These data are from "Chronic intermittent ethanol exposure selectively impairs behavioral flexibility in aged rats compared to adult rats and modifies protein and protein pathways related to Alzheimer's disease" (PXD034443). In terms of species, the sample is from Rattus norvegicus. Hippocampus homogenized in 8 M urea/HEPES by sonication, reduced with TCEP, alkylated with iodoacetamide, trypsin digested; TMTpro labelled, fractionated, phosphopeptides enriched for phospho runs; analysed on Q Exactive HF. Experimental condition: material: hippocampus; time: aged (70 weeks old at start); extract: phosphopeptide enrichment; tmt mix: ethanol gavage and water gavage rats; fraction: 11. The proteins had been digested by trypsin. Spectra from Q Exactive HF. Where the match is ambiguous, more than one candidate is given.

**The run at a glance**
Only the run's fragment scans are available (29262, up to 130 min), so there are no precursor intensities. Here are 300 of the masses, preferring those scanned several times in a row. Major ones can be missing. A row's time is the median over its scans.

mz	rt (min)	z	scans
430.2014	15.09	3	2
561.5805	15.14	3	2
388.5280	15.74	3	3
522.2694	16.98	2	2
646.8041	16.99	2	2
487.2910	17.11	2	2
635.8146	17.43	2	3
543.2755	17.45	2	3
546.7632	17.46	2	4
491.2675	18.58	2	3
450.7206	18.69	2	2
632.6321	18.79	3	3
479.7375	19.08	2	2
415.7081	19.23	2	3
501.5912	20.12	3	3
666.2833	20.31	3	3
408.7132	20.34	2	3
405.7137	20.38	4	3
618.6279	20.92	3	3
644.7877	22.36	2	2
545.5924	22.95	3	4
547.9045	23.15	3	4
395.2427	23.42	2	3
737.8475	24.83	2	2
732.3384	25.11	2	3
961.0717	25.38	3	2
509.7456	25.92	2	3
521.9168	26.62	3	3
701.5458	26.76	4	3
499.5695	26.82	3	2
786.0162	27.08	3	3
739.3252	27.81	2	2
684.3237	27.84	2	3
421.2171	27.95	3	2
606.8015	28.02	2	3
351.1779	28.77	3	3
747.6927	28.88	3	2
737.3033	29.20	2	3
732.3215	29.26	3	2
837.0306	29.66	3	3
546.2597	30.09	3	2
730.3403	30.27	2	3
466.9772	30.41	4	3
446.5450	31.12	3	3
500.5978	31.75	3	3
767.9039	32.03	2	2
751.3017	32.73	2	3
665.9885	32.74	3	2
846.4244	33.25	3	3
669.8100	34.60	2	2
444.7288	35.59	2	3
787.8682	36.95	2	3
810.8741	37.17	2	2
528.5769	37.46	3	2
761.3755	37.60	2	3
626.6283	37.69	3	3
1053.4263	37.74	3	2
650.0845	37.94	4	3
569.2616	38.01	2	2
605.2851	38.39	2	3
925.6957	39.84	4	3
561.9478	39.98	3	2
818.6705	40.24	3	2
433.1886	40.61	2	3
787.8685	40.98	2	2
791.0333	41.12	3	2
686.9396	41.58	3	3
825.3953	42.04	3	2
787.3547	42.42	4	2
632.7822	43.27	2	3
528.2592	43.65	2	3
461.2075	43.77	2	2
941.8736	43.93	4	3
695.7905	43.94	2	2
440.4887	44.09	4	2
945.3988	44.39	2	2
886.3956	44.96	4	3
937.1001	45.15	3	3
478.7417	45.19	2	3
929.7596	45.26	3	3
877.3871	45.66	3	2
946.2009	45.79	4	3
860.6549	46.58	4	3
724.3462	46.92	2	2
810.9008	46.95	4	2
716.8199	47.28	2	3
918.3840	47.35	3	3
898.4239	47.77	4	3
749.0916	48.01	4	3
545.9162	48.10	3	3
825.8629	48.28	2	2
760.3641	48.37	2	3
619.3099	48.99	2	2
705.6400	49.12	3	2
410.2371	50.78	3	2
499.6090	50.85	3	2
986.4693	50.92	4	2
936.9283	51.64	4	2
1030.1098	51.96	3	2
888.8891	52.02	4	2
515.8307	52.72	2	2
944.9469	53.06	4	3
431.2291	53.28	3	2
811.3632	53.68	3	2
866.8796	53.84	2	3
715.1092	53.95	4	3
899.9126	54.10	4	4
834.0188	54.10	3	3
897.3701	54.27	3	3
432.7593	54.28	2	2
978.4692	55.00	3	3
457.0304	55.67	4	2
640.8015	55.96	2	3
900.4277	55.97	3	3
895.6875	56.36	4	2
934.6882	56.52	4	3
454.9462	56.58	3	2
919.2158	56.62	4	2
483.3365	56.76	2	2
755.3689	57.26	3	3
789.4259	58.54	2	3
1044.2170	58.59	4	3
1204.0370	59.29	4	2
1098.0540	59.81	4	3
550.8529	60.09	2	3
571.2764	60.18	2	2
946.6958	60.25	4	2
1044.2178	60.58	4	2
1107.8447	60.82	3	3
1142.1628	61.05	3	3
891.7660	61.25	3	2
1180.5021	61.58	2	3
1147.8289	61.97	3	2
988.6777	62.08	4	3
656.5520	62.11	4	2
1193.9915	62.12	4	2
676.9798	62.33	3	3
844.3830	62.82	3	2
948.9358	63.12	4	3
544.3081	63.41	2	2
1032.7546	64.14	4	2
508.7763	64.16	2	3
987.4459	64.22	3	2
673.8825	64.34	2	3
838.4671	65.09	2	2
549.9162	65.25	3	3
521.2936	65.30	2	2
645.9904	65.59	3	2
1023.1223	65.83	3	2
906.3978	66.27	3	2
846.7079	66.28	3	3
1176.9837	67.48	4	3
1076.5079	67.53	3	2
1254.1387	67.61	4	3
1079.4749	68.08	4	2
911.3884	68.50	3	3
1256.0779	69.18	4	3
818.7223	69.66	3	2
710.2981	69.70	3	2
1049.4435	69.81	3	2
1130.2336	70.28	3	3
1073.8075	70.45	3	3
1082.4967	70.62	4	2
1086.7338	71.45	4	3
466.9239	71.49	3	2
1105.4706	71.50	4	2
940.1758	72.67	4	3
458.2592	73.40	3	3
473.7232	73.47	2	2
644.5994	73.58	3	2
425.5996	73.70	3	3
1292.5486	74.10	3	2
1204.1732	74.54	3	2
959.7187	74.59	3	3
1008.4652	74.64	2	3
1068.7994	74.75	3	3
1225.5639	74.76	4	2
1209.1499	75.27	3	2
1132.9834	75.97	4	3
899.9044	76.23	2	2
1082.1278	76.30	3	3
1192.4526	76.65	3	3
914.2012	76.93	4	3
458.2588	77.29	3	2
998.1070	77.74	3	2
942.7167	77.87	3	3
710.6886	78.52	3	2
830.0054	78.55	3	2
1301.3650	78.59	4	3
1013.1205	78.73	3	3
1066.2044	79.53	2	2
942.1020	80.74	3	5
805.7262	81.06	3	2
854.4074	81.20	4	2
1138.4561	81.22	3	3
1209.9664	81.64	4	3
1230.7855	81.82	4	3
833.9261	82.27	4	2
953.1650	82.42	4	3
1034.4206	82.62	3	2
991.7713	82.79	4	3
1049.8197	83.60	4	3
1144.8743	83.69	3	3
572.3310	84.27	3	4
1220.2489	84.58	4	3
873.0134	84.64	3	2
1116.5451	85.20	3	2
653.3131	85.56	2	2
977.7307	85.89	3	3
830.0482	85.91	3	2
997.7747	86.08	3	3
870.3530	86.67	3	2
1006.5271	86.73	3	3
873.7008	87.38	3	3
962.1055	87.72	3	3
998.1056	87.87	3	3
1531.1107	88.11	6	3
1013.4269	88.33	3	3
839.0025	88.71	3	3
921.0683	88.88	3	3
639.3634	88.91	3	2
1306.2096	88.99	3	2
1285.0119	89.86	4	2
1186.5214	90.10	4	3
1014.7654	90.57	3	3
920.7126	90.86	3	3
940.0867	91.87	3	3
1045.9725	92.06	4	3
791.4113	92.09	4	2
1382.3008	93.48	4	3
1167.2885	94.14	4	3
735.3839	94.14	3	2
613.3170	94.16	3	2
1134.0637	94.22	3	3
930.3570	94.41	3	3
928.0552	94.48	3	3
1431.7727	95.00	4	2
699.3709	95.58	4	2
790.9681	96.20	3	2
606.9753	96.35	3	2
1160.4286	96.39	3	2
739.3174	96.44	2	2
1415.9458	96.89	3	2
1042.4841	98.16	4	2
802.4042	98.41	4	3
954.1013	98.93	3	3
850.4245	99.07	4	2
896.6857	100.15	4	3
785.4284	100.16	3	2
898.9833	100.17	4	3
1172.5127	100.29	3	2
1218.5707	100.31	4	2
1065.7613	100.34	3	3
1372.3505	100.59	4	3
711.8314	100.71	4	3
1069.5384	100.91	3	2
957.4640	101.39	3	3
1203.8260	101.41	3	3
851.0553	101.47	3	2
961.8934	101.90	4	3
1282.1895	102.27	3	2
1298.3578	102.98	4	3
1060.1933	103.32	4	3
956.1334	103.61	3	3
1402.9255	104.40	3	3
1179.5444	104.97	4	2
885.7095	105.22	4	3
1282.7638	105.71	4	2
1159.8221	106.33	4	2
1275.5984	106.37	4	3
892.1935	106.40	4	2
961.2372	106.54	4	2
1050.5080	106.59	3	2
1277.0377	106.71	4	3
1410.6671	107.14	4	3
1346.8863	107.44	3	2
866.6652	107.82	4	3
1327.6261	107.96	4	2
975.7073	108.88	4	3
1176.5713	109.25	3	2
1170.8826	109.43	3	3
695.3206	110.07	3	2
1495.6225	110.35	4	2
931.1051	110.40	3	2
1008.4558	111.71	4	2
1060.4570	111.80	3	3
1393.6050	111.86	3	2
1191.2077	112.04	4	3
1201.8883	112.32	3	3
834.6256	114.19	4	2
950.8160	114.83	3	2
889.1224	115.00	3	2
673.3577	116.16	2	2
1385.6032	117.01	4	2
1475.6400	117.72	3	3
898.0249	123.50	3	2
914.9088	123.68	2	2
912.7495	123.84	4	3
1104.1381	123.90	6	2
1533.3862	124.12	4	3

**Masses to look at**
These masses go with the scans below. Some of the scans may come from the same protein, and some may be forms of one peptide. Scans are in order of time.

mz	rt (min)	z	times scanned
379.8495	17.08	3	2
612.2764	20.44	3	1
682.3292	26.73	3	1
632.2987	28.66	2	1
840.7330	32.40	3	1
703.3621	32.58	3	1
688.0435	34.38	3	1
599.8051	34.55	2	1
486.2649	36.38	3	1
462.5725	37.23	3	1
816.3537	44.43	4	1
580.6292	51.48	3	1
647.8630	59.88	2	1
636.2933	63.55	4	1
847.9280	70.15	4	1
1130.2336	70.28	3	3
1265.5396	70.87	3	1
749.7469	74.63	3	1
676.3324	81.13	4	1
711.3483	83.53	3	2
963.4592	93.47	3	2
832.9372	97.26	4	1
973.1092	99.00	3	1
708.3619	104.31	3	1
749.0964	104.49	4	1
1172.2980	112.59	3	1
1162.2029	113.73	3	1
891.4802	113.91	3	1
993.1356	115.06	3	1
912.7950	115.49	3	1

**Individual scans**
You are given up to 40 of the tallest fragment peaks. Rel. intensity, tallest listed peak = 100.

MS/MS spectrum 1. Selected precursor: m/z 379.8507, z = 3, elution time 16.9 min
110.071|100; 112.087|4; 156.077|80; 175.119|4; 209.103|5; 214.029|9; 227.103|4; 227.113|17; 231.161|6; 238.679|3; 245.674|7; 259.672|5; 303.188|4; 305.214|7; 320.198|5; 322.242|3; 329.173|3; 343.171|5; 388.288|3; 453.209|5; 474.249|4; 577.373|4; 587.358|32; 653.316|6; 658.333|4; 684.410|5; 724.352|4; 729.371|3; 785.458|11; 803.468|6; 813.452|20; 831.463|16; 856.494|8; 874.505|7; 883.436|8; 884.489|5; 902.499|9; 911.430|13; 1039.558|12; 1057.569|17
Peaks accounted for: y1 at 156.08 | y2 at 227.11 | y4 at 453.21 | b1^2 at 231.16 | b2^2 at 259.67 | b3^2 at 343.17 | b5 at 911.43 | y2-H2O at 209.10 | b3-H3PO4 at 587.36 | b4-H3PO4 at 684.41 | b5-H3PO4 at 813.45 | b6-H3PO4 at 884.49 | a5 at 883.44 | int. PE at 227.10 | immonium H at 110.07 | immonium R-NH3 at 112.09 | whole tag at 305.21
Interpretation: [TMTpro]-RGS[Phospho]PEAH
ID confidence: secure, 99%
Next best: none
Source protein: Multiple C2 and transmembrane domain-containing protein 1 (Mctp1, D4ABL6)

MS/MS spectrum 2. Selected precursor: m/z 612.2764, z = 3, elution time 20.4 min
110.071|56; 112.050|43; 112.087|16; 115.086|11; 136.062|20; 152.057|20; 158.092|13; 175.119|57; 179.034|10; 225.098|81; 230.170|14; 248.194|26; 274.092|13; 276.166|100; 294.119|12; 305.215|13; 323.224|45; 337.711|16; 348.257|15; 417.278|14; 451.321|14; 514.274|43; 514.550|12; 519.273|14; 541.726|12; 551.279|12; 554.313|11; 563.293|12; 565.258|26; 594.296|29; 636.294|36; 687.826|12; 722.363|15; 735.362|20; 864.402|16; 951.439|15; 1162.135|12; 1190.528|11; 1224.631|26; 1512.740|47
Peaks accounted for: y1 at 175.12 | y2 at 276.17 | y5 at 565.26 | y6 at 636.29 | y7 at 735.36 | y8 at 864.40 | y9 at 951.44 | y1-NH3 at 158.09 | b7-H2O^2 at 541.73 | b8-H3PO4^2 at 551.28 | immonium H at 110.07 | immonium R-NH3 at 112.09 | whole tag at 305.22
Interpretation: [TMTpro]-S[Phospho]HSTSSEVASSDTR
ID confidence: uncertain, 45%
Next best: [TMTpro]-SHS[Phospho]TSSEVASSDTR - outside chance, 30%; [TMTpro]-SHSTS[Phospho]SEVASSDTR - outside chance, 15%; [TMTpro]-SHST[Phospho]SSEVASSDTR - outside chance, 5%
Source protein: Leucine zipper protein 1 (Luzp1, Q9ESV1)

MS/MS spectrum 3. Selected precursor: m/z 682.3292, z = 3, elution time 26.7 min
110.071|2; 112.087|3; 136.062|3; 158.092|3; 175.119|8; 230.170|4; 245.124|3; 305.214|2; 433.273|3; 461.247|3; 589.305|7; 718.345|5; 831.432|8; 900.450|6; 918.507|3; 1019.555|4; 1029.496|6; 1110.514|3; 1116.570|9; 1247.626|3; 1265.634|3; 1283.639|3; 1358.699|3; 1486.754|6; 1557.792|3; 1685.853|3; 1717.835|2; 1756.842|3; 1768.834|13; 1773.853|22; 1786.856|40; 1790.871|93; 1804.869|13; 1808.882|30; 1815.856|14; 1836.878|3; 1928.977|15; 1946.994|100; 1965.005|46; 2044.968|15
Peaks accounted for: y1 at 175.12 | y4 at 461.25 | y5 at 589.31 | y6 at 718.35 | y7 at 831.43 | b1 at 433.27 | b5 at 918.51 | y1-NH3 at 158.09 | y2-NH3 at 245.12 | y8-H3PO4 at 900.45 | y9-H3PO4 at 1029.50 | b7-H3PO4 at 1116.57 | b9-H3PO4 at 1358.70 | b10-H3PO4 at 1486.75 | b11-H3PO4 at 1557.79 | b12-H3PO4 at 1685.85 | precursor at 2044.97 | immonium R-NH3 at 112.09 | whole tag at 305.21
Interpretation: [TMTpro]-QNQSRES[Phospho]LEQAQSR
ID confidence: secure, 98%
Next best: none
Source protein: Rap guanine nucleotide exchange factor 2 (Rapgef2, F1M386)

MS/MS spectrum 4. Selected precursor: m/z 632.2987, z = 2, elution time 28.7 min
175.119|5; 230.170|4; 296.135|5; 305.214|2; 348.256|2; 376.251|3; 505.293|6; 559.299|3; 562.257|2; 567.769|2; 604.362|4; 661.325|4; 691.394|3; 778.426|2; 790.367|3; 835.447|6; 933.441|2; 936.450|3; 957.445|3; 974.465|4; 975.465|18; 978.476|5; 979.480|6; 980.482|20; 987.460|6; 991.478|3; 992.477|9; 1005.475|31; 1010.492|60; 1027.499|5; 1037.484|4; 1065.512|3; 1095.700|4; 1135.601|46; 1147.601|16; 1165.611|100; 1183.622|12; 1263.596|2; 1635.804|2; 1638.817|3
Peaks accounted for: y1 at 175.12 | b1 at 376.25 | b2 at 505.29 | b3 at 604.36 | b4 at 691.39 | b5 at 778.43 | b6 at 835.45 | y6-H3PO4 at 562.26 | y7-H3PO4 at 661.33 | y8-H3PO4 at 790.37 | a1 at 348.26 | precursor at 1263.60 | whole tag at 305.21
Interpretation: [TMTpro]-AEVSSGSS[Phospho]R
ID confidence: uncertain, 60%
Next best: [TMTpro]-AEVSSGS[Phospho]SR - outside chance, 30%
Source protein: Adenylate kinase isoenzyme 1 (Ak1, P39069)

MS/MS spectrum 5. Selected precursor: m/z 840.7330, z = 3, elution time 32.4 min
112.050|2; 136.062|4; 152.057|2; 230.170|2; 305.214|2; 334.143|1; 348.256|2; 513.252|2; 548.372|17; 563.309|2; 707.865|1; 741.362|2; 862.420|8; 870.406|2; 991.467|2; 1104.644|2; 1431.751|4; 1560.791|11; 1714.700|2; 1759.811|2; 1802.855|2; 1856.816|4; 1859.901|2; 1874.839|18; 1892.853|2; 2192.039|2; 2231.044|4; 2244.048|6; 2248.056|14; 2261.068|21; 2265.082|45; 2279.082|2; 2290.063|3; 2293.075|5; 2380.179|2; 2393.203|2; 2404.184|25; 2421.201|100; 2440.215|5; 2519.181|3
Peaks accounted for: y2 at 548.37 | y6 at 1104.64 | b3 at 563.31 | b6 at 862.42 | b7 at 991.47 | y9-H3PO4 at 1431.75 | y10-H3PO4 at 1560.79 | y13-H3PO4 at 1859.90 | b13-H3PO4 at 1759.81 | b14-H3PO4 at 1874.84 | whole tag at 305.21
Interpretation: [TMTpro]-GNSPSDES[Phospho]EERERDPK[TMTpro]
ID confidence: probable, 90%
Next best: none
Source protein: RCG46046 (Astn1, A6ID38)

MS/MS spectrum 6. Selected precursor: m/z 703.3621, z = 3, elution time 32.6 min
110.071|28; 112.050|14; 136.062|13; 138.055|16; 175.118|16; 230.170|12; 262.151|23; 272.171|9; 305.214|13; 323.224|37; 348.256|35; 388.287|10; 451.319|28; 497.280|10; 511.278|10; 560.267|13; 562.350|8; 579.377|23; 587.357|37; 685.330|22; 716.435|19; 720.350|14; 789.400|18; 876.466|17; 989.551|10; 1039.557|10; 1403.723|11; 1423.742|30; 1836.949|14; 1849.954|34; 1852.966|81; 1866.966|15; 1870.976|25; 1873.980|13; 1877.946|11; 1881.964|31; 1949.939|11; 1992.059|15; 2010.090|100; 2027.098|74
Peaks accounted for: y1 at 451.32 | y2 at 579.38 | y3 at 716.44 | y4 at 876.47 | y5 at 989.55 | y9 at 1423.74 | b3 at 685.33 | b7^2 at 560.27 | y2-NH3 at 562.35 | b3-H3PO4 at 587.36 | b7-H3PO4^2 at 511.28 | immonium H at 110.07 | whole tag at 305.21
Interpretation: [TMTpro]-RGS[Phospho]PEAHLC[Carbamidomethyl]HQK[TMTpro]
ID confidence: secure, 99%
Next best: none
Source protein: Multiple C2 and transmembrane domain-containing protein 1 (Mctp1, D4ABL6)

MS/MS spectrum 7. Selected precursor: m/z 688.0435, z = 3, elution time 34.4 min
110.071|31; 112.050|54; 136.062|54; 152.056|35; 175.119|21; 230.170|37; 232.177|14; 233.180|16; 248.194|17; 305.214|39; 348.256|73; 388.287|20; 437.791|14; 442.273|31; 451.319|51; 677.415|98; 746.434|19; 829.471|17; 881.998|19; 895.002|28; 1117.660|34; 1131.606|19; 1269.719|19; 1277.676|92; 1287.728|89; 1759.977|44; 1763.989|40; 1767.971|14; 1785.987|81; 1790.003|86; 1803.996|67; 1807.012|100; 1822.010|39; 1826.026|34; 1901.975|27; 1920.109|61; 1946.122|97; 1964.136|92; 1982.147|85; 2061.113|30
Peaks accounted for: y1 at 451.32 | y3 at 677.42 | b1 at 442.27 | b2^2 at 437.79 | b4 at 1117.66 | y4-H3PO4 at 746.43 | b6-H3PO4 at 1287.73 | immonium H at 110.07 | whole tag at 305.21
Interpretation: [TMTpro]-HK[TMTpro]NETS[Phospho]PEK[TMTpro]
ID confidence: secure, 98%
Next best: none
Source protein: Complex III assembly factor LYRM7 (Lyrm7, B4F7A1)

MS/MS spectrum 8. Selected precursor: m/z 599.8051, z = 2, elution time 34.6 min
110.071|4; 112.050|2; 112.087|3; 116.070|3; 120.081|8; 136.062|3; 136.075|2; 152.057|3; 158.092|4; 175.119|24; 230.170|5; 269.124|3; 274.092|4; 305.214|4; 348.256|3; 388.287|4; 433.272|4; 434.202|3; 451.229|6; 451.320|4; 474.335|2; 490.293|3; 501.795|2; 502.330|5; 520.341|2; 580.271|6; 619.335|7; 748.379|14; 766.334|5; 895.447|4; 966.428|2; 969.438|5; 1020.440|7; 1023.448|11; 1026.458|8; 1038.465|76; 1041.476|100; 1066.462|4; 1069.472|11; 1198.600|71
Peaks accounted for: y1 at 175.12 | y3 at 451.23 | y4 at 580.27 | y6 at 766.33 | b1 at 433.27 | b2 at 490.29 | b3 at 619.34 | b4 at 748.38 | b5 at 895.45 | y1-NH3 at 158.09 | y3-NH3 at 434.20 | precursor at 1198.60 | immonium R-NH3 at 112.09 | immonium F at 120.08 | whole tag at 305.21
Interpretation: [TMTpro]-QGEEFER
ID confidence: secure, 99%
Next best: none
Source protein: Adenylate kinase isoenzyme 1 (Ak1, P39069)

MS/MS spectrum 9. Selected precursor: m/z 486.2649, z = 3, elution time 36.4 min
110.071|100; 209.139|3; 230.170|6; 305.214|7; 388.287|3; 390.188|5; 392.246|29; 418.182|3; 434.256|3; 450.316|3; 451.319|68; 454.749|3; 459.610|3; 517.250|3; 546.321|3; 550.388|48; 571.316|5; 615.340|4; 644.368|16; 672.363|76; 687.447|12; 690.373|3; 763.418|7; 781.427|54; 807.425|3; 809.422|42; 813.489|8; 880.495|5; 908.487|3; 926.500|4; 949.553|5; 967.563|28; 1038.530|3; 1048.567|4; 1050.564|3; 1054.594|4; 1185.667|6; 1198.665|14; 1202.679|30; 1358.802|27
Peaks accounted for: y1 at 451.32 | y2 at 550.39 | y3 at 687.45 | b1 at 392.25 | b3 at 546.32 | y5-H3PO4 at 813.49 | y7-H3PO4 at 967.56 | b4-H3PO4 at 615.34 | b5-H3PO4 at 672.36 | b6-H3PO4 at 809.42 | b7-H3PO4 at 908.49 | b7-H3PO4^2 at 454.75 | immonium H at 110.07 | whole tag at 305.21
Interpretation: [TMTpro]-SPGS[Phospho]GHVK[TMTpro]
ID confidence: secure, 99%
Next best: none
Source protein: Tripartite motif-containing protein 2 (Trim2, D3ZQG6)

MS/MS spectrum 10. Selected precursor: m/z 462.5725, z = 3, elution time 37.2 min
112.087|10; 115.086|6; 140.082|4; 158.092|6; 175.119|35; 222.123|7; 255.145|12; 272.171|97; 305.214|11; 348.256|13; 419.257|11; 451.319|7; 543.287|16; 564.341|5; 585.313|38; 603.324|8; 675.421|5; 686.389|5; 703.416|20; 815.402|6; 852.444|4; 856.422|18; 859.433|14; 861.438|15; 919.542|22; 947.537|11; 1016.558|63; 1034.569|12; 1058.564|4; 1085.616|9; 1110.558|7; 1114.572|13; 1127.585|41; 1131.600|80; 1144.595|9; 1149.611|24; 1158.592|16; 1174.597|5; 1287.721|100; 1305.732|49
Peaks accounted for: y1 at 175.12 | y2 at 272.17 | b1 at 419.26 | b3 at 703.42 | b5 at 947.54 | y1-NH3 at 158.09 | y2-NH3 at 255.15 | y5-H3PO4 at 585.31 | b3-NH3 at 686.39 | b6-H3PO4 at 1016.56 | a3 at 675.42 | a5 at 919.54 | immonium R-NH3 at 112.09 | whole tag at 305.21
Interpretation: [TMTpro]-NQRPFS[Phospho]PR
ID confidence: secure, 99%
Next best: none
Source protein: Leucine zipper protein 1 (Luzp1, Q9ESV1)

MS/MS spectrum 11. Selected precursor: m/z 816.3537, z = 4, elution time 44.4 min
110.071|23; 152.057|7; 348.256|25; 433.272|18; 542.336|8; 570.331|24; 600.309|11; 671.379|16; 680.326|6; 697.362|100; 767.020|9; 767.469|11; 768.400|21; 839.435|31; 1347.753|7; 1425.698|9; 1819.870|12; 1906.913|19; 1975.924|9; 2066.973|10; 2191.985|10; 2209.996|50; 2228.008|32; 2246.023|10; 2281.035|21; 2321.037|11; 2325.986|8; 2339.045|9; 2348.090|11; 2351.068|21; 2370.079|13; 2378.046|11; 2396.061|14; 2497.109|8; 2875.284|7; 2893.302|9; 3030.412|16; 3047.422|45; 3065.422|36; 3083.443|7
Peaks accounted for: y6 at 600.31 | y7 at 697.36 | y8 at 768.40 | y9 at 839.44 | b1 at 433.27 | b2 at 570.33 | b3 at 671.38 | b10 at 1425.70 | b14-H2O at 1819.87 | b15-H3PO4 at 1906.91 | b18-H3PO4 at 2325.99 | a2 at 542.34 | immonium H at 110.07
Interpretation: [TMTpro]-QHTGPEEADRPPSMS[Phospho]S[Phospho]HDAAPSGPPSR
ID confidence: outside chance, 35%
Next best: [TMTpro]-QHTGPEEADRPPS[Phospho]MSS[Phospho]HDAAPSGPPSR - outside chance, 30%; [TMTpro]-QHTGPEEADRPPS[Phospho]MS[Phospho]SHDAAPSGPPSR - outside chance, 20%
Source protein: Regulator of G-protein signaling 19 (Rgs19, O70521)

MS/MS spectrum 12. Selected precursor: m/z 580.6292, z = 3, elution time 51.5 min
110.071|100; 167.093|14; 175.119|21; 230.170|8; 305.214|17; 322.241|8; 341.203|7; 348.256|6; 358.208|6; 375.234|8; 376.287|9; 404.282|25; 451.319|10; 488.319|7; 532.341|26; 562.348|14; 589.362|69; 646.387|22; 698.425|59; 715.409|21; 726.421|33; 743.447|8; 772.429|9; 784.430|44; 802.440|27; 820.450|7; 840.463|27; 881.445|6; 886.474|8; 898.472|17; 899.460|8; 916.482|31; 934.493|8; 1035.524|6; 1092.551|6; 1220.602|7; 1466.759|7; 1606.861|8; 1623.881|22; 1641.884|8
Peaks accounted for: y1 at 175.12 | y3 at 375.23 | y4 at 488.32 | y6 at 646.39 | b1 at 404.28 | b2 at 532.34 | b3 at 589.36 | b4 at 726.42 | b5 at 840.46 | y3-NH3 at 358.21 | y7-H3PO4 at 715.41 | y8-H3PO4 at 802.44 | y9-H3PO4 at 916.48 | a1 at 376.29 | a4 at 698.43 | immonium H at 110.07 | whole tag at 305.21
Interpretation: [TMTpro]-VQGHNSS[Phospho]GTLSIR
ID confidence: favoured, 65%
Next best: [TMTpro]-VQGHNSSGT[Phospho]LSIR - outside chance, 20%; [TMTpro]-VQGHNS[Phospho]SGTLSIR - outside chance, 10%
Source protein: RCG46046 (Astn1, A6ID38)

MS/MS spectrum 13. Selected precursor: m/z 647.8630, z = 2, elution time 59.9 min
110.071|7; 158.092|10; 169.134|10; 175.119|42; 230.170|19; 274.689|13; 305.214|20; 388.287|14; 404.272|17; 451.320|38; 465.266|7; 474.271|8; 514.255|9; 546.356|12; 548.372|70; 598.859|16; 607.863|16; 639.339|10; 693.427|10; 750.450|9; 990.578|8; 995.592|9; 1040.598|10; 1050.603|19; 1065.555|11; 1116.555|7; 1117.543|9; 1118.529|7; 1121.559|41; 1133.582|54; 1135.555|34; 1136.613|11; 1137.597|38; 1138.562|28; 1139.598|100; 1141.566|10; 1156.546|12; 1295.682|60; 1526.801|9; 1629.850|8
Peaks accounted for: y1 at 175.12 | b3 at 546.36 | b4 at 693.43 | b5 at 750.45 | y1-NH3 at 158.09 | precursor-NH3^2 at 639.34 | whole tag at 305.21
Interpretation: [TMTpro]-GALFGANANR
ID confidence: probable, 90%
Next best: none
Source protein: V-type proton ATPase subunit E 1 (Atp6v1e1, Q6PCU2)

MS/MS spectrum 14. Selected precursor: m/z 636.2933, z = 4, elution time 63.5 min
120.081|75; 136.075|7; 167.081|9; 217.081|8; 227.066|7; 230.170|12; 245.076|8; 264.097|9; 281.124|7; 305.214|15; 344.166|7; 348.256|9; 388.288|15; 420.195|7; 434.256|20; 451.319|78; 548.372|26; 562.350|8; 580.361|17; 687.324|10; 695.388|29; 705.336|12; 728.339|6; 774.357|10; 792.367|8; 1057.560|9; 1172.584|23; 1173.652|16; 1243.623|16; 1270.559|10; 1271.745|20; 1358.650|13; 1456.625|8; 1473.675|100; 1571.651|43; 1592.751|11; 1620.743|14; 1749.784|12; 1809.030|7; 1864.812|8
Peaks accounted for: y1 at 451.32 | y2 at 580.36 | y3 at 695.39 | b8 at 1270.56 | b10 at 1456.63 | b11 at 1571.65 | y2-H2O at 562.35 | b7-H3PO4 at 1057.56 | b8-H3PO4 at 1172.58 | b9-H3PO4 at 1243.62 | b10-H3PO4 at 1358.65 | b11-H3PO4 at 1473.68 | b12-H3PO4 at 1620.74 | b13-H3PO4 at 1749.78 | b14-H3PO4 at 1864.81 | a1 at 348.26 | int. ED-CO at 217.08 | int. ED-H2O at 227.07 | int. ED at 245.08 | immonium F at 120.08 | whole tag at 305.21
Interpretation: [TMTpro]-ATRPEES[Phospho]DADDFEDEK[TMTpro]
ID confidence: uncertain, 55%
Next best: [TMTpro]-AT[Phospho]RPEESDADDFEDEK[TMTpro] - uncertain, 45%
Source protein: XPC complex subunit, DNA damage recognition and repair factor (Xpc, D4A3D8)

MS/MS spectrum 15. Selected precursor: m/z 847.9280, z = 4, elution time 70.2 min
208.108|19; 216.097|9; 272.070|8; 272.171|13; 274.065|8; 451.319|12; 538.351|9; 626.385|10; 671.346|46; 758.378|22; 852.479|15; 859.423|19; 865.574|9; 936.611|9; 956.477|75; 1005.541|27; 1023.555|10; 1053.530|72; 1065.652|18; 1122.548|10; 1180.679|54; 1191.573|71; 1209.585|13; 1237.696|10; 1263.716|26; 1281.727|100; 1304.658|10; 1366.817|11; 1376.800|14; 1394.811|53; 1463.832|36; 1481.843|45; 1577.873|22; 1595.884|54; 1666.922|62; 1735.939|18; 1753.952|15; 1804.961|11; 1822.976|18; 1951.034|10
Peaks accounted for: y2 at 272.17 | y6 at 671.35 | y7 at 758.38 | y8 at 859.42 | y9 at 956.48 | y10 at 1053.53 | b2 at 865.57 | b3 at 936.61 | b4 at 1065.65 | b5 at 1180.68 | b6 at 1281.73 | b7 at 1394.81 | b8 at 1481.84 | b9 at 1595.88 | b10 at 1666.92 | b11 at 1753.95 | y11-H3PO4 at 1122.55 | y12-H3PO4 at 1209.59 | b6-H2O at 1263.72 | b7-H2O at 1376.80 | b8-H2O at 1463.83 | b9-H2O at 1577.87 | b11-H2O at 1735.94 | b12-H2O at 1822.98 | b13-H2O at 1951.03 | a7 at 1366.82 | int. SQ at 216.10
Interpretation: [TMTpro]-K[TMTpro]QAEDTISNASSQLSS[Phospho]PPTSPQSSPR
ID confidence: probable, 90%
Next best: [TMTpro]-K[TMTpro]QAEDTISNASSQLS[Phospho]SPPTSPQSSPR - outside chance, 5%
Source protein: Rap guanine nucleotide exchange factor 2 (Rapgef2, F1M386)

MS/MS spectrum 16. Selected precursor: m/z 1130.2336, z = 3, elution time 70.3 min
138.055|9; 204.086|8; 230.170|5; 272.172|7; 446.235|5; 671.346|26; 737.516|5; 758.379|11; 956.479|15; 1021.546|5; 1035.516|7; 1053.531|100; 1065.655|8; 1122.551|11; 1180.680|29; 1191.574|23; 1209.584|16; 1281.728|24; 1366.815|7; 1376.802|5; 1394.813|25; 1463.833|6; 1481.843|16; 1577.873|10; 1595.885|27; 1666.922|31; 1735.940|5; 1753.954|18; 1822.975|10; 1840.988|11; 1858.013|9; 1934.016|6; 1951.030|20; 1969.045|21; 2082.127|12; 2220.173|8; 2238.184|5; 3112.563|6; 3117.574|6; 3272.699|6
Same neutral mass as scan 15, in a different charge state and at about the same time. The peaks in common include scan 15's b9, b10, b11, y2, y6, y7, y9 and y10.
Peaks accounted for: y2 at 272.17 | y4 at 446.24 | y6 at 671.35 | y7 at 758.38 | y9 at 956.48 | y10 at 1053.53 | b1 at 737.52 | b4 at 1065.66 | b5 at 1180.68 | b6 at 1281.73 | b7 at 1394.81 | b8 at 1481.84 | b9 at 1595.89 | b10 at 1666.92 | b11 at 1753.95 | b12 at 1840.99 | b13 at 1969.05 | b14 at 2082.13 | y10-H2O at 1035.52 | y11-H3PO4 at 1122.55 | y12-H3PO4 at 1209.58 | b7-H2O at 1376.80 | b8-H2O at 1463.83 | b9-H2O at 1577.87 | b11-H2O at 1735.94 | b12-H2O at 1822.98 | b13-H2O at 1951.03 | b16-H3PO4 at 2238.18 | a7 at 1366.82
Interpretation: [TMTpro]-K[TMTpro]QAEDTISNASSQLSS[Phospho]PPTSPQSSPR
ID confidence: secure, 99%
Next best: none
Source protein: Rap guanine nucleotide exchange factor 2 (Rapgef2, F1M386)

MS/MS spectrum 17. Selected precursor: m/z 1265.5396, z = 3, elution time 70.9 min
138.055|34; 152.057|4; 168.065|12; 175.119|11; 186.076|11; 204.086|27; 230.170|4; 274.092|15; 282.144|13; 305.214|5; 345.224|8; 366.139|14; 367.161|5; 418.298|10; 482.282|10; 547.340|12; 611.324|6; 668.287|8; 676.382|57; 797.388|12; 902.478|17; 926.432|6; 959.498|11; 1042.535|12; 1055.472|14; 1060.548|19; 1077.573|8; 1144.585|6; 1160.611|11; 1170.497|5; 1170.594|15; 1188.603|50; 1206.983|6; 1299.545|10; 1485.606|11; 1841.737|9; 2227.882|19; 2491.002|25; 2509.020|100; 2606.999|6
Peaks accounted for: y1 at 175.12 | y3 at 345.22 | y4 at 482.28 | y5 at 611.32 | y7 at 797.39 | y8 at 926.43 | y9 at 1055.47 | y10 at 1170.50 | y11 at 1299.55 | y13 at 1485.61 | y24 at 2607.00 | b1 at 418.30 | b2 at 547.34 | b3 at 676.38 | b5 at 902.48 | b6 at 959.50 | b7 at 1060.55 | b8 at 1188.60 | y17-H3PO4 at 1841.74 | y21-H3PO4 at 2227.88 | y24-H3PO4 at 2509.02 | b7-H2O at 1042.54 | b8-H2O at 1170.59 | a8 at 1160.61 | int. PPS at 282.14 | whole tag at 305.21
Interpretation: [TMTpro]-LEEPEGTQPPSPSSDTGS[Phospho]EGEEDEEGEEHGLR
ID confidence: uncertain, 45%
Next best: [TMTpro]-LEEPEGTQPPSPSSDT[Phospho]GSEGEEDEEGEEHGLR - outside chance, 20%; [TMTpro]-LEEPEGTQPPS[Phospho]PSSDTGSEGEEDEEGEEHGLR - outside chance, 10%; [TMTpro]-LEEPEGTQPPSPSS[Phospho]DTGSEGEEDEEGEEHGLR - outside chance, 10%
Source protein: Neuralized-like protein 4 (Neurl4, D4A198)

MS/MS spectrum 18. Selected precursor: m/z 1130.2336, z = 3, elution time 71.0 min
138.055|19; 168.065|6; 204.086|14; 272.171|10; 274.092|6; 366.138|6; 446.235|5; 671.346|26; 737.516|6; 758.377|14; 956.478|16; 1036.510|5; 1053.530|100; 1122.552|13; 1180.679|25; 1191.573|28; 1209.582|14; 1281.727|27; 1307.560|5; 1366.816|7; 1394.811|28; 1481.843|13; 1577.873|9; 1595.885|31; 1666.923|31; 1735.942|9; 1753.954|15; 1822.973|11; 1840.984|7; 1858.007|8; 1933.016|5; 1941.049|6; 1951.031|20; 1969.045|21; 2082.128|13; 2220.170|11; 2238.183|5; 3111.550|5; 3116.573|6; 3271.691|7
The same precursor as scan 16. The peaks in common include scan 16's b13, b14, y2, y4, y6, y7, y9 and y10.
Peaks accounted for: y2 at 272.17 | y4 at 446.24 | y6 at 671.35 | y7 at 758.38 | y9 at 956.48 | y10 at 1053.53 | y12 at 1307.56 | b1 at 737.52 | b5 at 1180.68 | b6 at 1281.73 | b7 at 1394.81 | b8 at 1481.84 | b9 at 1595.89 | b10 at 1666.92 | b11 at 1753.95 | b12 at 1840.98 | b13 at 1969.05 | b14 at 2082.13 | y10-NH3 at 1036.51 | y11-H3PO4 at 1122.55 | y12-H3PO4 at 1209.58 | b9-H2O at 1577.87 | b11-H2O at 1735.94 | b12-H2O at 1822.97 | b13-H2O at 1951.03 | b16-H3PO4 at 2238.18 | b25-H3PO4 at 3116.57 | a7 at 1366.82 | a13 at 1941.05
Interpretation: [TMTpro]-K[TMTpro]QAEDTISNASSQLSS[Phospho]PPTSPQSSPR
ID confidence: secure, 98%
Next best: none
Source protein: Rap guanine nucleotide exchange factor 2 (Rapgef2, F1M386)

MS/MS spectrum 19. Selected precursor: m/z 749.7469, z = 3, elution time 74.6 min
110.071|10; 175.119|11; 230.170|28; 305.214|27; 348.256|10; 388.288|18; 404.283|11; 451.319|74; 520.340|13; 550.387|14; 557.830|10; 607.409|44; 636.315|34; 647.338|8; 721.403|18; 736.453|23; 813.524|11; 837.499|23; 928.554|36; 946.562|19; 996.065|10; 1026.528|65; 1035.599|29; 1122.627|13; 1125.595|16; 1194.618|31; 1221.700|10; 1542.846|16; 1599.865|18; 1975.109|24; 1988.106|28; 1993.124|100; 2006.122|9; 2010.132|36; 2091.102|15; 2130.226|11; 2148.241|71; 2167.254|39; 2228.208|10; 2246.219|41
Peaks accounted for: y1 at 451.32 | y2 at 550.39 | y3 at 607.41 | y4 at 736.45 | y5 at 837.50 | y7 at 1035.60 | y8 at 1122.63 | y9 at 1221.70 | b1 at 404.28 | b6 at 1026.53 | b7 at 1125.60 | b5-H3PO4 at 813.52 | b6-H3PO4 at 928.55 | b8-H2O at 1194.62 | b8-H3PO4^2 at 557.83 | b12-H3PO4 at 1542.85 | b13-H3PO4 at 1599.87 | whole tag at 305.21
Interpretation: [TMTpro]-VIRS[Phospho]ADVSPTTEGVK[TMTpro]
ID confidence: secure, 99%
Next best: none
Source protein: Tripartite motif-containing protein 2 (Trim2, D3ZQG6)

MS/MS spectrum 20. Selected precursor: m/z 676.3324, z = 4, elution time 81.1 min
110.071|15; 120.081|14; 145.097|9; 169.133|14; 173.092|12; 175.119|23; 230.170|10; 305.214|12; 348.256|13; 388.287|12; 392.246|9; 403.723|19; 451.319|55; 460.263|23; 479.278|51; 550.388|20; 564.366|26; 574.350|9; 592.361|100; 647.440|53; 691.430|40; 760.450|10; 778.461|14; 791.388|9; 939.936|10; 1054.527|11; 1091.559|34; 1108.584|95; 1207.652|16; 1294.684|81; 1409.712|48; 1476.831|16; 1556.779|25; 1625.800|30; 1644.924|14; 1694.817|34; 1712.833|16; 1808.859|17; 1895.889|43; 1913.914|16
Peaks accounted for: y1 at 175.12 | y3 at 460.26 | y9 at 1108.58 | y10 at 1207.65 | y11 at 1294.68 | y12 at 1409.71 | y13 at 1556.78 | b1 at 392.25 | b2 at 479.28 | b3 at 592.36 | b4 at 691.43 | b5 at 778.46 | y9-NH3 at 1091.56 | y14-H3PO4 at 1625.80 | y15-H3PO4 at 1712.83 | y17-H3PO4 at 1913.91 | b3-H2O at 574.35 | b5-H2O at 760.45 | a3 at 564.37 | immonium H at 110.07 | immonium F at 120.08 | whole tag at 305.21
Interpretation: [TMTpro]-SSIVSNSS[Phospho]FDSVPVSLHDERR
ID confidence: favoured, 75%
Next best: [TMTpro]-SSIVSNS[Phospho]SFDSVPVSLHDERR - outside chance, 25%
Source protein: Rap guanine nucleotide exchange factor 2 (Rapgef2, F1M386)

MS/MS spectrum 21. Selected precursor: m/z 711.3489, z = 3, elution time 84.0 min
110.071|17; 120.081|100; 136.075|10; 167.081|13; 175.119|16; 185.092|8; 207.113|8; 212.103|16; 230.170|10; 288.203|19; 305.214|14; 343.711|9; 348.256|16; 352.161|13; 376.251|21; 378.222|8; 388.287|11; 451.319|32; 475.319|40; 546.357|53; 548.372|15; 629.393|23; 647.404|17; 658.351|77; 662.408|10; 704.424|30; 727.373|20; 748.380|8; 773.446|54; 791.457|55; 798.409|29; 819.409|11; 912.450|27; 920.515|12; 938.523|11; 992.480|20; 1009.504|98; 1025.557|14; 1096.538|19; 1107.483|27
Peaks accounted for: y1 at 175.12 | y2 at 288.20 | y6 at 658.35 | y10 at 1107.48 | b1 at 376.25 | b2 at 475.32 | b3 at 546.36 | b4 at 647.40 | b5 at 704.42 | b6 at 791.46 | b7 at 938.52 | b8 at 1025.56 | y7-H3PO4 at 727.37 | y8-H3PO4 at 798.41 | y9-H3PO4 at 912.45 | y10-H3PO4 at 1009.50 | y11-H3PO4 at 1096.54 | b4-H2O at 629.39 | b6-H2O at 773.45 | b7-H2O at 920.52 | a1 at 348.26 | int. SP-H2O at 167.08 | int. SP at 185.09 | int. PN at 212.10 | immonium F at 120.08 | whole tag at 305.21
Interpretation: [TMTpro]-AVATGSFSPNAS[Phospho]PGSEIR
ID confidence: secure, 99%
Next best: none
Source protein: Serine/threonine-protein kinase N1 (Pkn1, Q63433)

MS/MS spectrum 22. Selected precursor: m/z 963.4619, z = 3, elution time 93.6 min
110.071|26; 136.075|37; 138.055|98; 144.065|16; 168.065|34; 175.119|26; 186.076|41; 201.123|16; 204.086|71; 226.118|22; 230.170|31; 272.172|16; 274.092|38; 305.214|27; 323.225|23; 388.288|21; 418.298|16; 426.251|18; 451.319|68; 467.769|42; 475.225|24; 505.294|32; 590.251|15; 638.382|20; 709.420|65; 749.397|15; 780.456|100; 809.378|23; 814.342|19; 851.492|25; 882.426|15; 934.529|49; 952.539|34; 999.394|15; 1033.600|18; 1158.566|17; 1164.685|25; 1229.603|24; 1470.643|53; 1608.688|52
Peaks accounted for: y1 at 175.12 | y4 at 475.23 | y5 at 590.25 | y7 at 814.34 | y13 at 1470.64 | b3 at 638.38 | b4 at 709.42 | b5 at 780.46 | b6 at 851.49 | b7 at 952.54 | b9 at 1164.69 | b7-H2O at 934.53 | b8-H2O at 1033.60 | int. TV at 201.12 | immonium H at 110.07 | immonium Y at 136.08 | whole tag at 305.21
Interpretation: [TMTpro]-GLYAAATVISS[Phospho]PSTEELSHDQGDR
ID confidence: favoured, 75%
Next best: [TMTpro]-GLYAAATVIS[Phospho]SPSTEELSHDQGDR - outside chance, 10%
Source protein: Rap guanine nucleotide exchange factor 2 (Rapgef2, F1M386)

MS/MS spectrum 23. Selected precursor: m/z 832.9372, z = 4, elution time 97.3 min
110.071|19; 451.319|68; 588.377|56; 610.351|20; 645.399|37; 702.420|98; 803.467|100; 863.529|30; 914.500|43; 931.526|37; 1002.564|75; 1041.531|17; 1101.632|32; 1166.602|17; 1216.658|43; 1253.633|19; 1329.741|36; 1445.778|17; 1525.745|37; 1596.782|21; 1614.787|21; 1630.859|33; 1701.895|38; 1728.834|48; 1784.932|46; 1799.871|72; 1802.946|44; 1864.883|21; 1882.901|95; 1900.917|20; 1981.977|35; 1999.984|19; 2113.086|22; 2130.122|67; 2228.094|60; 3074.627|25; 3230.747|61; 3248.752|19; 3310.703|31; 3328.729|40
Peaks accounted for: y1 at 451.32 | y2 at 588.38 | y3 at 645.40 | y4 at 702.42 | y5 at 803.47 | y6 at 931.53 | y7 at 1002.56 | y8 at 1101.63 | y9 at 1216.66 | y10 at 1329.74 | b12 at 1614.79 | b13 at 1728.83 | b14 at 1799.87 | b15 at 1900.92 | b16 at 1999.98 | b17 at 2113.09 | b18 at 2228.09 | y6-NH3 at 914.50 | b7-H2O at 1166.60 | b8-H2O at 1253.63 | b11-H3PO4 at 1445.78 | b11-H2O at 1525.75 | b12-H2O at 1596.78 | b13-H3PO4 at 1630.86 | b14-H3PO4 at 1701.90 | b15-H3PO4 at 1802.95 | b15-H2O at 1882.90 | b16-H2O at 1981.98 | b18-H3PO4 at 2130.12 | precursor at 3328.73 | immonium H at 110.07
Interpretation: [TMTpro]-WRSLGS[Phospho]LSQGSANATVLDVAQTGGHK[TMTpro]
ID confidence: uncertain, 45%
Next best: [TMTpro]-WRS[Phospho]LGSLSQGSANATVLDVAQTGGHK[TMTpro] - uncertain, 40%; [TMTpro]-WRSLGSLS[Phospho]QGSANATVLDVAQTGGHK[TMTpro] - outside chance, 5%
Source protein: Rap guanine nucleotide exchange factor 2 (Rapgef2, F1M386)

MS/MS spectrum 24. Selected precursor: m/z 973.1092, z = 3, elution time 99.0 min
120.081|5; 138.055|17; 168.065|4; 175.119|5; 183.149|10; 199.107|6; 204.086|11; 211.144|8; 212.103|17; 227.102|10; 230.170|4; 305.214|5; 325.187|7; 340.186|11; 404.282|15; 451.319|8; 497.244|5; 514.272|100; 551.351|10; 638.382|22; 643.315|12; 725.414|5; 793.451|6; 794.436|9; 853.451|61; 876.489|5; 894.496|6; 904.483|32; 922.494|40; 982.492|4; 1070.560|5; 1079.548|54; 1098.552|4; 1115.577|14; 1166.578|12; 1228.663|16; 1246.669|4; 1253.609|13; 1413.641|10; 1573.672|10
Peaks accounted for: y1 at 175.12 | y6 at 514.27 | y7 at 643.32 | y9 at 853.45 | y10 at 982.49 | y11 at 1079.55 | y12 at 1166.58 | y13 at 1253.61 | y14 at 1413.64 | y15 at 1573.67 | b1 at 404.28 | b2 at 551.35 | b3 at 638.38 | b4 at 725.41 | y6-NH3 at 497.24 | b5-H3PO4 at 794.44 | b6-H3PO4 at 922.49 | b9-H3PO4 at 1246.67 | int. PL-CO at 183.15 | int. PE-CO at 199.11 | int. PL at 211.14 | int. PN at 212.10 | int. PE at 227.10 | int. PNL at 325.19 | int. EPL at 340.19 | immonium F at 120.08 | whole tag at 305.21
Interpretation: [TMTpro]-VFSSS[Phospho]QPNLC[Carbamidomethyl]C[Carbamidomethyl]SSPEPLEPGGAGR
ID confidence: probable, 95%
Next best: none
Source protein: Multiple C2 and transmembrane domain-containing protein 1 (Mctp1, D4ABL6)

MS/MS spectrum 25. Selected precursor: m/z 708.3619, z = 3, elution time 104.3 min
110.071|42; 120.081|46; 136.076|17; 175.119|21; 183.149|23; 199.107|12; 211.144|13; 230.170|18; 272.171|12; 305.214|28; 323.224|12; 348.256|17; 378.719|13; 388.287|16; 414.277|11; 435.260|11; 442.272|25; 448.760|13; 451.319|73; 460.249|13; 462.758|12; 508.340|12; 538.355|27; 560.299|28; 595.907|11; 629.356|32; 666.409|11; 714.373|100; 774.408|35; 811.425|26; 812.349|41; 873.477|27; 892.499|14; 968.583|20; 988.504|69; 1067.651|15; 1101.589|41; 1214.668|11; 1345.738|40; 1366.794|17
Peaks accounted for: y1 at 175.12 | y2 at 272.17 | y4 at 460.25 | y7 at 774.41 | y8 at 873.48 | y9 at 988.50 | y10 at 1101.59 | y11 at 1214.67 | b5 at 812.35 | b3-H3PO4 at 560.30 | b5-H3PO4 at 714.37 | b6-H3PO4 at 811.43 | int. PL-CO at 183.15 | int. TP at 199.11 | int. PL at 211.14 | whole tag at 305.21
Interpretation: [TMTpro]-DAS[Phospho]PGPLIDVSNISTPR
ID confidence: secure, 99%
Next best: none
Source protein: Exocyst complex component 4 (Exoc4, Q62824)

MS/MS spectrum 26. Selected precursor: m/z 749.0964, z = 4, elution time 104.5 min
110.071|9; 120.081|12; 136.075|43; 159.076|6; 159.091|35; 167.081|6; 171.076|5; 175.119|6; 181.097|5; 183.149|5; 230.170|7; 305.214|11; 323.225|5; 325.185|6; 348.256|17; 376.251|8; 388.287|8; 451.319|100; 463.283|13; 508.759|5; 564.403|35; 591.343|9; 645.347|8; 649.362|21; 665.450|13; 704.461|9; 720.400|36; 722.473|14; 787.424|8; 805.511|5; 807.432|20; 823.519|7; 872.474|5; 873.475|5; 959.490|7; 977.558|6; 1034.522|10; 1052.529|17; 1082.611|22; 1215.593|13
Peaks accounted for: y1 at 451.32 | y2 at 564.40 | y3 at 665.45 | y4 at 722.47 | y5 at 823.52 | b1 at 376.25 | b2 at 463.28 | b3 at 649.36 | b4 at 720.40 | b5 at 807.43 | b8 at 1052.53 | b9 at 1215.59 | y4-H2O at 704.46 | y5-H2O at 805.51 | y7-H2O at 977.56 | b8-H2O at 1034.52 | a1 at 348.26 | int. AS at 159.08 | immonium Y at 136.08 | immonium W at 159.09 | whole tag at 305.21
Interpretation: [TMTpro]-ASWASSTGYWGEDS[Phospho]EGDTGTIK[TMTpro]
ID confidence: favoured, 70%
Next best: [TMTpro]-ASWASSTGYWGEDSEGDT[Phospho]GTIK[TMTpro] - outside chance, 25%
Source protein: Rap guanine nucleotide exchange factor 2 (Rapgef2, F1M386)

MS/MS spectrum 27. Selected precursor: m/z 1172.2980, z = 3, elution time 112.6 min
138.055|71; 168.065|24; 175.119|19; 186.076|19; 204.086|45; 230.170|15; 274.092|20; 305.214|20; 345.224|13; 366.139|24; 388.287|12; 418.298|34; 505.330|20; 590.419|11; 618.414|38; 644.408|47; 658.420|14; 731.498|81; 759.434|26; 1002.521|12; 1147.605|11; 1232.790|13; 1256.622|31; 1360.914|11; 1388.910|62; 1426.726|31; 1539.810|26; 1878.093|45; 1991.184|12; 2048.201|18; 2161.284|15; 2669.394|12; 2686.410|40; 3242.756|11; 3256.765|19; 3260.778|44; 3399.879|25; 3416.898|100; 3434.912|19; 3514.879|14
Peaks accounted for: y1 at 175.12 | y3 at 345.22 | y6 at 644.41 | y7 at 759.43 | y9 at 1002.52 | b1 at 418.30 | b2 at 505.33 | b3 at 618.41 | b4 at 731.50 | b7 at 1388.91 | b11 at 1878.09 | b12 at 1991.18 | b13 at 2048.20 | b14 at 2161.28 | y12-H3PO4 at 1256.62 | y14-H3PO4 at 1426.73 | y15-H3PO4 at 1539.81 | y22-H3PO4 at 2686.41 | a3 at 590.42 | a7 at 1360.91 | precursor at 3514.88 | int. PQK[TMTpro] at 658.42 | whole tag at 305.21
Interpretation: [TMTpro]-ISILPQK[TMTpro]PYNDIGIGQS[Phospho]QDDSIVGLR
ID confidence: secure, 99%
Next best: none
Source protein: Rap guanine nucleotide exchange factor 2 (Rapgef2, F1M386)

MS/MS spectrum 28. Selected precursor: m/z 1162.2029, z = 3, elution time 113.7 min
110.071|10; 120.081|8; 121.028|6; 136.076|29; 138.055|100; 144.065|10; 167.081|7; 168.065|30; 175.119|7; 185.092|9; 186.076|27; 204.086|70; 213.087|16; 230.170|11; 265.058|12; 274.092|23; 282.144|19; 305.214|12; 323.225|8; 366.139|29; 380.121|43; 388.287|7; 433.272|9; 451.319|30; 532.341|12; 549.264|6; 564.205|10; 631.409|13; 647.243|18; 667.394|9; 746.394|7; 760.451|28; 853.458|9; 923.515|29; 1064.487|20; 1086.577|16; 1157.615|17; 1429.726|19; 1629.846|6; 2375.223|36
Peaks accounted for: y3 at 380.12 | y5 at 564.21 | b1 at 433.27 | b2 at 532.34 | b3 at 631.41 | b4 at 760.45 | b5 at 923.52 | b6 at 1086.58 | b7 at 1157.62 | b10 at 1429.73 | b12 at 1629.85 | y2-H3PO4 at 185.09 | y2-H2O at 265.06 | y3-H3PO4 at 282.14 | y6-H3PO4 at 647.24 | b20-H3PO4 at 2375.22 | immonium Y at 136.08 | whole tag at 305.21
Interpretation: [TMTpro]-QVVEYYASQGISPGAPRPST[Phospho]PAVT[Phospho]PSPS[Phospho]P
ID confidence: outside chance, 30%
Next best: [TMTpro]-QVVEYYASQGISPGAPRPS[Phospho]TPAVT[Phospho]PSPS[Phospho]P - outside chance, 20%; [TMTpro]-QVVEYYASQGIS[Phospho]PGAPRPSTPAVT[Phospho]PSPS[Phospho]P - outside chance, 10%; [TMTpro]-QVVEYYASQGISPGAPRPST[Phospho]PAVTPS[Phospho]PS[Phospho]P - outside chance, 10%
Source protein: Copine-6 (Cpne6, A6KH05), if the peptide is right

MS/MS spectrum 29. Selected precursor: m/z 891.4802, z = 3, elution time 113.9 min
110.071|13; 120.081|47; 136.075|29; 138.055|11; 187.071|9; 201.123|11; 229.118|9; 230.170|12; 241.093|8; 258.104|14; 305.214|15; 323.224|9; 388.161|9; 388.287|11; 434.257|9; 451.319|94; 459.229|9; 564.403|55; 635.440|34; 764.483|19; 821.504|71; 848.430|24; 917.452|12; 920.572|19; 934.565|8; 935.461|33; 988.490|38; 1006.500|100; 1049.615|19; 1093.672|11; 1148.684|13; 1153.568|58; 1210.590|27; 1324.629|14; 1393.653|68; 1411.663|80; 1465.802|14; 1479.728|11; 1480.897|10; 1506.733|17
Peaks accounted for: y1 at 451.32 | y2 at 564.40 | y3 at 635.44 | y4 at 764.48 | y5 at 821.50 | y6 at 920.57 | y7 at 1049.62 | y8 at 1148.68 | b1 at 434.26 | b5 at 848.43 | b6 at 935.46 | b7 at 1006.50 | b8 at 1153.57 | b9 at 1210.59 | b10 at 1324.63 | b11 at 1411.66 | b6-H2O at 917.45 | b7-H2O at 988.49 | b11-H2O at 1393.65 | b12-H2O at 1506.73 | int. GE at 187.07 | int. SL at 201.12 | int. VE at 229.12 | immonium F at 120.08 | whole tag at 305.21
Interpretation: [TMTpro]-ELGEDSAFGNSLVEVGEALK[TMTpro]
ID confidence: secure, 99%
Next best: none
Source protein: Endophilin-A3 (Sh3gl3, O35180)

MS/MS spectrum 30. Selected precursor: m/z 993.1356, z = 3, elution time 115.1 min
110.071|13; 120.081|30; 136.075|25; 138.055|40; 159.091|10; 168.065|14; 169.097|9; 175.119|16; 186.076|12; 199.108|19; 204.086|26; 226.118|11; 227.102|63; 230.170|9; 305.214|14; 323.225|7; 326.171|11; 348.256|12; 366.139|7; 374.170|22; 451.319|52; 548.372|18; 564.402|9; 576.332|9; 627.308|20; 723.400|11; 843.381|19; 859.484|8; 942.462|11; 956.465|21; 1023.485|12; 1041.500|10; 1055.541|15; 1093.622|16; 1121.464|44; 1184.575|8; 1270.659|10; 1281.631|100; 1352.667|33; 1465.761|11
Peaks accounted for: y1 at 175.12 | y5 at 627.31 | y7 at 843.38 | y8 at 956.47 | y9 at 1055.54 | y10 at 1184.58 | y11 at 1281.63 | y12 at 1352.67 | y13 at 1465.76 | b3-H3PO4 at 576.33 | b4-H3PO4 at 723.40 | b7-H3PO4 at 1041.50 | b7-H2O at 1121.46 | int. AP at 169.10 | int. TP at 199.11 | int. PE at 227.10 | int. PEV at 326.17 | int. PEF at 374.17 | immonium F at 120.08 | immonium Y at 136.08 | whole tag at 305.21
Interpretation: [TMTpro]-TS[Phospho]TFC[Carbamidomethyl]GTPEFLAPEVLTDTSYTR
ID confidence: uncertain, 50%
Next best: [TMTpro]-TST[Phospho]FC[Carbamidomethyl]GTPEFLAPEVLTDTSYTR - outside chance, 30%; [TMTpro]-T[Phospho]STFC[Carbamidomethyl]GTPEFLAPEVLTDTSYTR - outside chance, 15%
Source protein: Serine/threonine-protein kinase N1 (Pkn1, Q63433)

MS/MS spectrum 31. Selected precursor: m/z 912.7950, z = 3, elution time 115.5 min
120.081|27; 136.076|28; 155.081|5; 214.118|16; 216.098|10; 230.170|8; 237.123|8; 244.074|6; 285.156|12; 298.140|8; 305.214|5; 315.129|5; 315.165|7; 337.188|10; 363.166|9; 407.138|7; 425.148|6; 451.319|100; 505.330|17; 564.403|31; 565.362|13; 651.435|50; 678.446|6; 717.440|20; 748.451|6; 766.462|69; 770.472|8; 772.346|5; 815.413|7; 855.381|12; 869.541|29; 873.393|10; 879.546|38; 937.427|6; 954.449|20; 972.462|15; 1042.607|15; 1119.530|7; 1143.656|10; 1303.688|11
Peaks accounted for: y1 at 451.32 | y2 at 564.40 | y3 at 651.44 | y4 at 766.46 | y5 at 879.55 | y6 at 1042.61 | y7 at 1143.66 | y8 at 1303.69 | b2 at 214.12 | b3 at 285.16 | b8 at 772.35 | b9 at 873.39 | b10 at 972.46 | b11 at 1119.53 | y4-H2O at 748.45 | b9-H2O at 855.38 | b10-H2O at 954.45 | int. SQ at 216.10 | int. NAE at 315.13 | int. SQV at 315.17 | int. FSQ at 363.17 | int. C[Carbamidomethyl]TY-H2O at 407.14 | int. C[Carbamidomethyl]TY at 425.15 | immonium F at 120.08 | immonium Y at 136.08 | whole tag at 305.21
Interpretation: VNAEGSVDTVFSQVC[Carbamidomethyl]TYLDSLK[TMTpro]
ID confidence: secure, 99%
Next best: none
Source protein: Adenylate kinase isoenzyme 1 (Ak1, P39069)

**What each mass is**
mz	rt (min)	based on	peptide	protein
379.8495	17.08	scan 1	[TMTpro]-RGS[Phospho]PEAH	Mctp1
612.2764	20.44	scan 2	[TMTpro]-S[Phospho]HSTSSEVASSDTR (site uncertain)	Luzp1
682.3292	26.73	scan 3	[TMTpro]-QNQSRES[Phospho]LEQAQSR	Rapgef2
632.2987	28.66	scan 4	[TMTpro]-AEVSSGSS[Phospho]R (site uncertain)	Ak1
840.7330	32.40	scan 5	[TMTpro]-GNSPSDES[Phospho]EERERDPK[TMTpro]	Astn1
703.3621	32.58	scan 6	[TMTpro]-RGS[Phospho]PEAHLC[Carbamidomethyl]HQK[TMTpro]	Mctp1
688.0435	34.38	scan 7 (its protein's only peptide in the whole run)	[TMTpro]-HK[TMTpro]NETS[Phospho]PEK[TMTpro]	Lyrm7 (rests on one peptide)
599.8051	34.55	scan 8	[TMTpro]-QGEEFER	Ak1
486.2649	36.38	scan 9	[TMTpro]-SPGS[Phospho]GHVK[TMTpro]	Trim2
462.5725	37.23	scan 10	[TMTpro]-NQRPFS[Phospho]PR	Luzp1
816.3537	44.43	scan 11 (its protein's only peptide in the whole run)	[TMTpro]-QHTGPEEADRPPSMS[Phospho]S[Phospho]HDAAPSGPPSR (site uncertain)	Rgs19 (rests on one peptide)
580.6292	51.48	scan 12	[TMTpro]-VQGHNSS[Phospho]GTLSIR (site uncertain)	Astn1
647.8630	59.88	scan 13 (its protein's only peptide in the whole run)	[TMTpro]-GALFGANANR	Atp6v1e1 (rests on one peptide)
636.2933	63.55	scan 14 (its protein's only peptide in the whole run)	[TMTpro]-ATRPEES[Phospho]DADDFEDEK[TMTpro] (site uncertain)	Xpc (rests on one peptide)
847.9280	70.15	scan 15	[TMTpro]-K[TMTpro]QAEDTISNASSQLSS[Phospho]PPTSPQSSPR (site uncertain)	Rapgef2
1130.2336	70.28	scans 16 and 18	[TMTpro]-K[TMTpro]QAEDTISNASSQLSS[Phospho]PPTSPQSSPR	Rapgef2
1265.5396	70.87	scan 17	[TMTpro]-LEEPEGTQPPSPSSDTGS[Phospho]EGEEDEEGEEHGLR (site uncertain)	Neurl4
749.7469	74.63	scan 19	[TMTpro]-VIRS[Phospho]ADVSPTTEGVK[TMTpro]	Trim2
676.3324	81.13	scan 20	[TMTpro]-SSIVSNSS[Phospho]FDSVPVSLHDERR (site uncertain)	Rapgef2
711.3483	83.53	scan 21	[TMTpro]-AVATGSFSPNAS[Phospho]PGSEIR	Pkn1
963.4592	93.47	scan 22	[TMTpro]-GLYAAATVISS[Phospho]PSTEELSHDQGDR (site uncertain)	Rapgef2
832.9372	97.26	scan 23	[TMTpro]-WRSLGS[Phospho]LSQGSANATVLDVAQTGGHK[TMTpro] (site uncertain)	Rapgef2
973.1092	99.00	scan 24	[TMTpro]-VFSSS[Phospho]QPNLC[Carbamidomethyl]C[Carbamidomethyl]SSPEPLEPGGAGR	Mctp1
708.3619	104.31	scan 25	[TMTpro]-DAS[Phospho]PGPLIDVSNISTPR	Exoc4
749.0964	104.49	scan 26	[TMTpro]-ASWASSTGYWGEDS[Phospho]EGDTGTIK[TMTpro] (site uncertain)	Rapgef2
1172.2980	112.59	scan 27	[TMTpro]-ISILPQK[TMTpro]PYNDIGIGQS[Phospho]QDDSIVGLR	Rapgef2
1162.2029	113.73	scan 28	[TMTpro]-QVVEYYASQGISPGAPRPST[Phospho]PAVT[Phospho]PSPS[Phospho]P (only a guess)	Cpne6, if the peptide is right
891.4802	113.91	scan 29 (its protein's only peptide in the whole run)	[TMTpro]-ELGEDSAFGNSLVEVGEALK[TMTpro]	Sh3gl3 (rests on one peptide)
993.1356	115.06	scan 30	[TMTpro]-TS[Phospho]TFC[Carbamidomethyl]GTPEFLAPEVLTDTSYTR (site uncertain)	Pkn1
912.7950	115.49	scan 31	VNAEGSVDTVFSQVC[Carbamidomethyl]TYLDSLK[TMTpro]	Ak1

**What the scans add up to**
- Scans 1, 6 and 24: 3 peptides of Multiple C2 and transmembrane domain-containing protein 1 (Mctp1, D4ABL6). These scans cover residues 86-109 and 180-191 of its 946 residues.
- Scans 2 and 10: 2 peptides of Leucine zipper protein 1 (Luzp1, Q9ESV1). These scans cover residues 741-748 and 904-917 of its 1051 residues.
- Scans 3, 15, 16, 18, 20, 22, 23, 26 and 27: 7 peptides of Rap guanine nucleotide exchange factor 2 (Rapgef2, F1M386). These scans cover residues 542-567, 928-953, 1100-1125, 1151-1171, 1212-1235 and 1309-1344 of its 1496 residues.
- Scans 4, 8 and 31: 3 peptides of Adenylate kinase isoenzyme 1 (Ak1, P39069). These scans cover residues 45-53, 101-107 and 173-194 of its 194 residues.
- Scans 5 and 12: 2 peptides of RCG46046 (Astn1, A6ID38). These scans cover residues 222-234 and 899-914 of its 1302 residues.
- Scans 9 and 19: 2 peptides of Tripartite motif-containing protein 2 (Trim2, D3ZQG6). These scans cover residues 421-435 and 440-447 of its 744 residues.
- Scans 21 and 30: 2 peptides of Serine/threonine-protein kinase N1 (Pkn1, Q63433). These scans cover residues 529-546 and 776-798 of its 946 residues.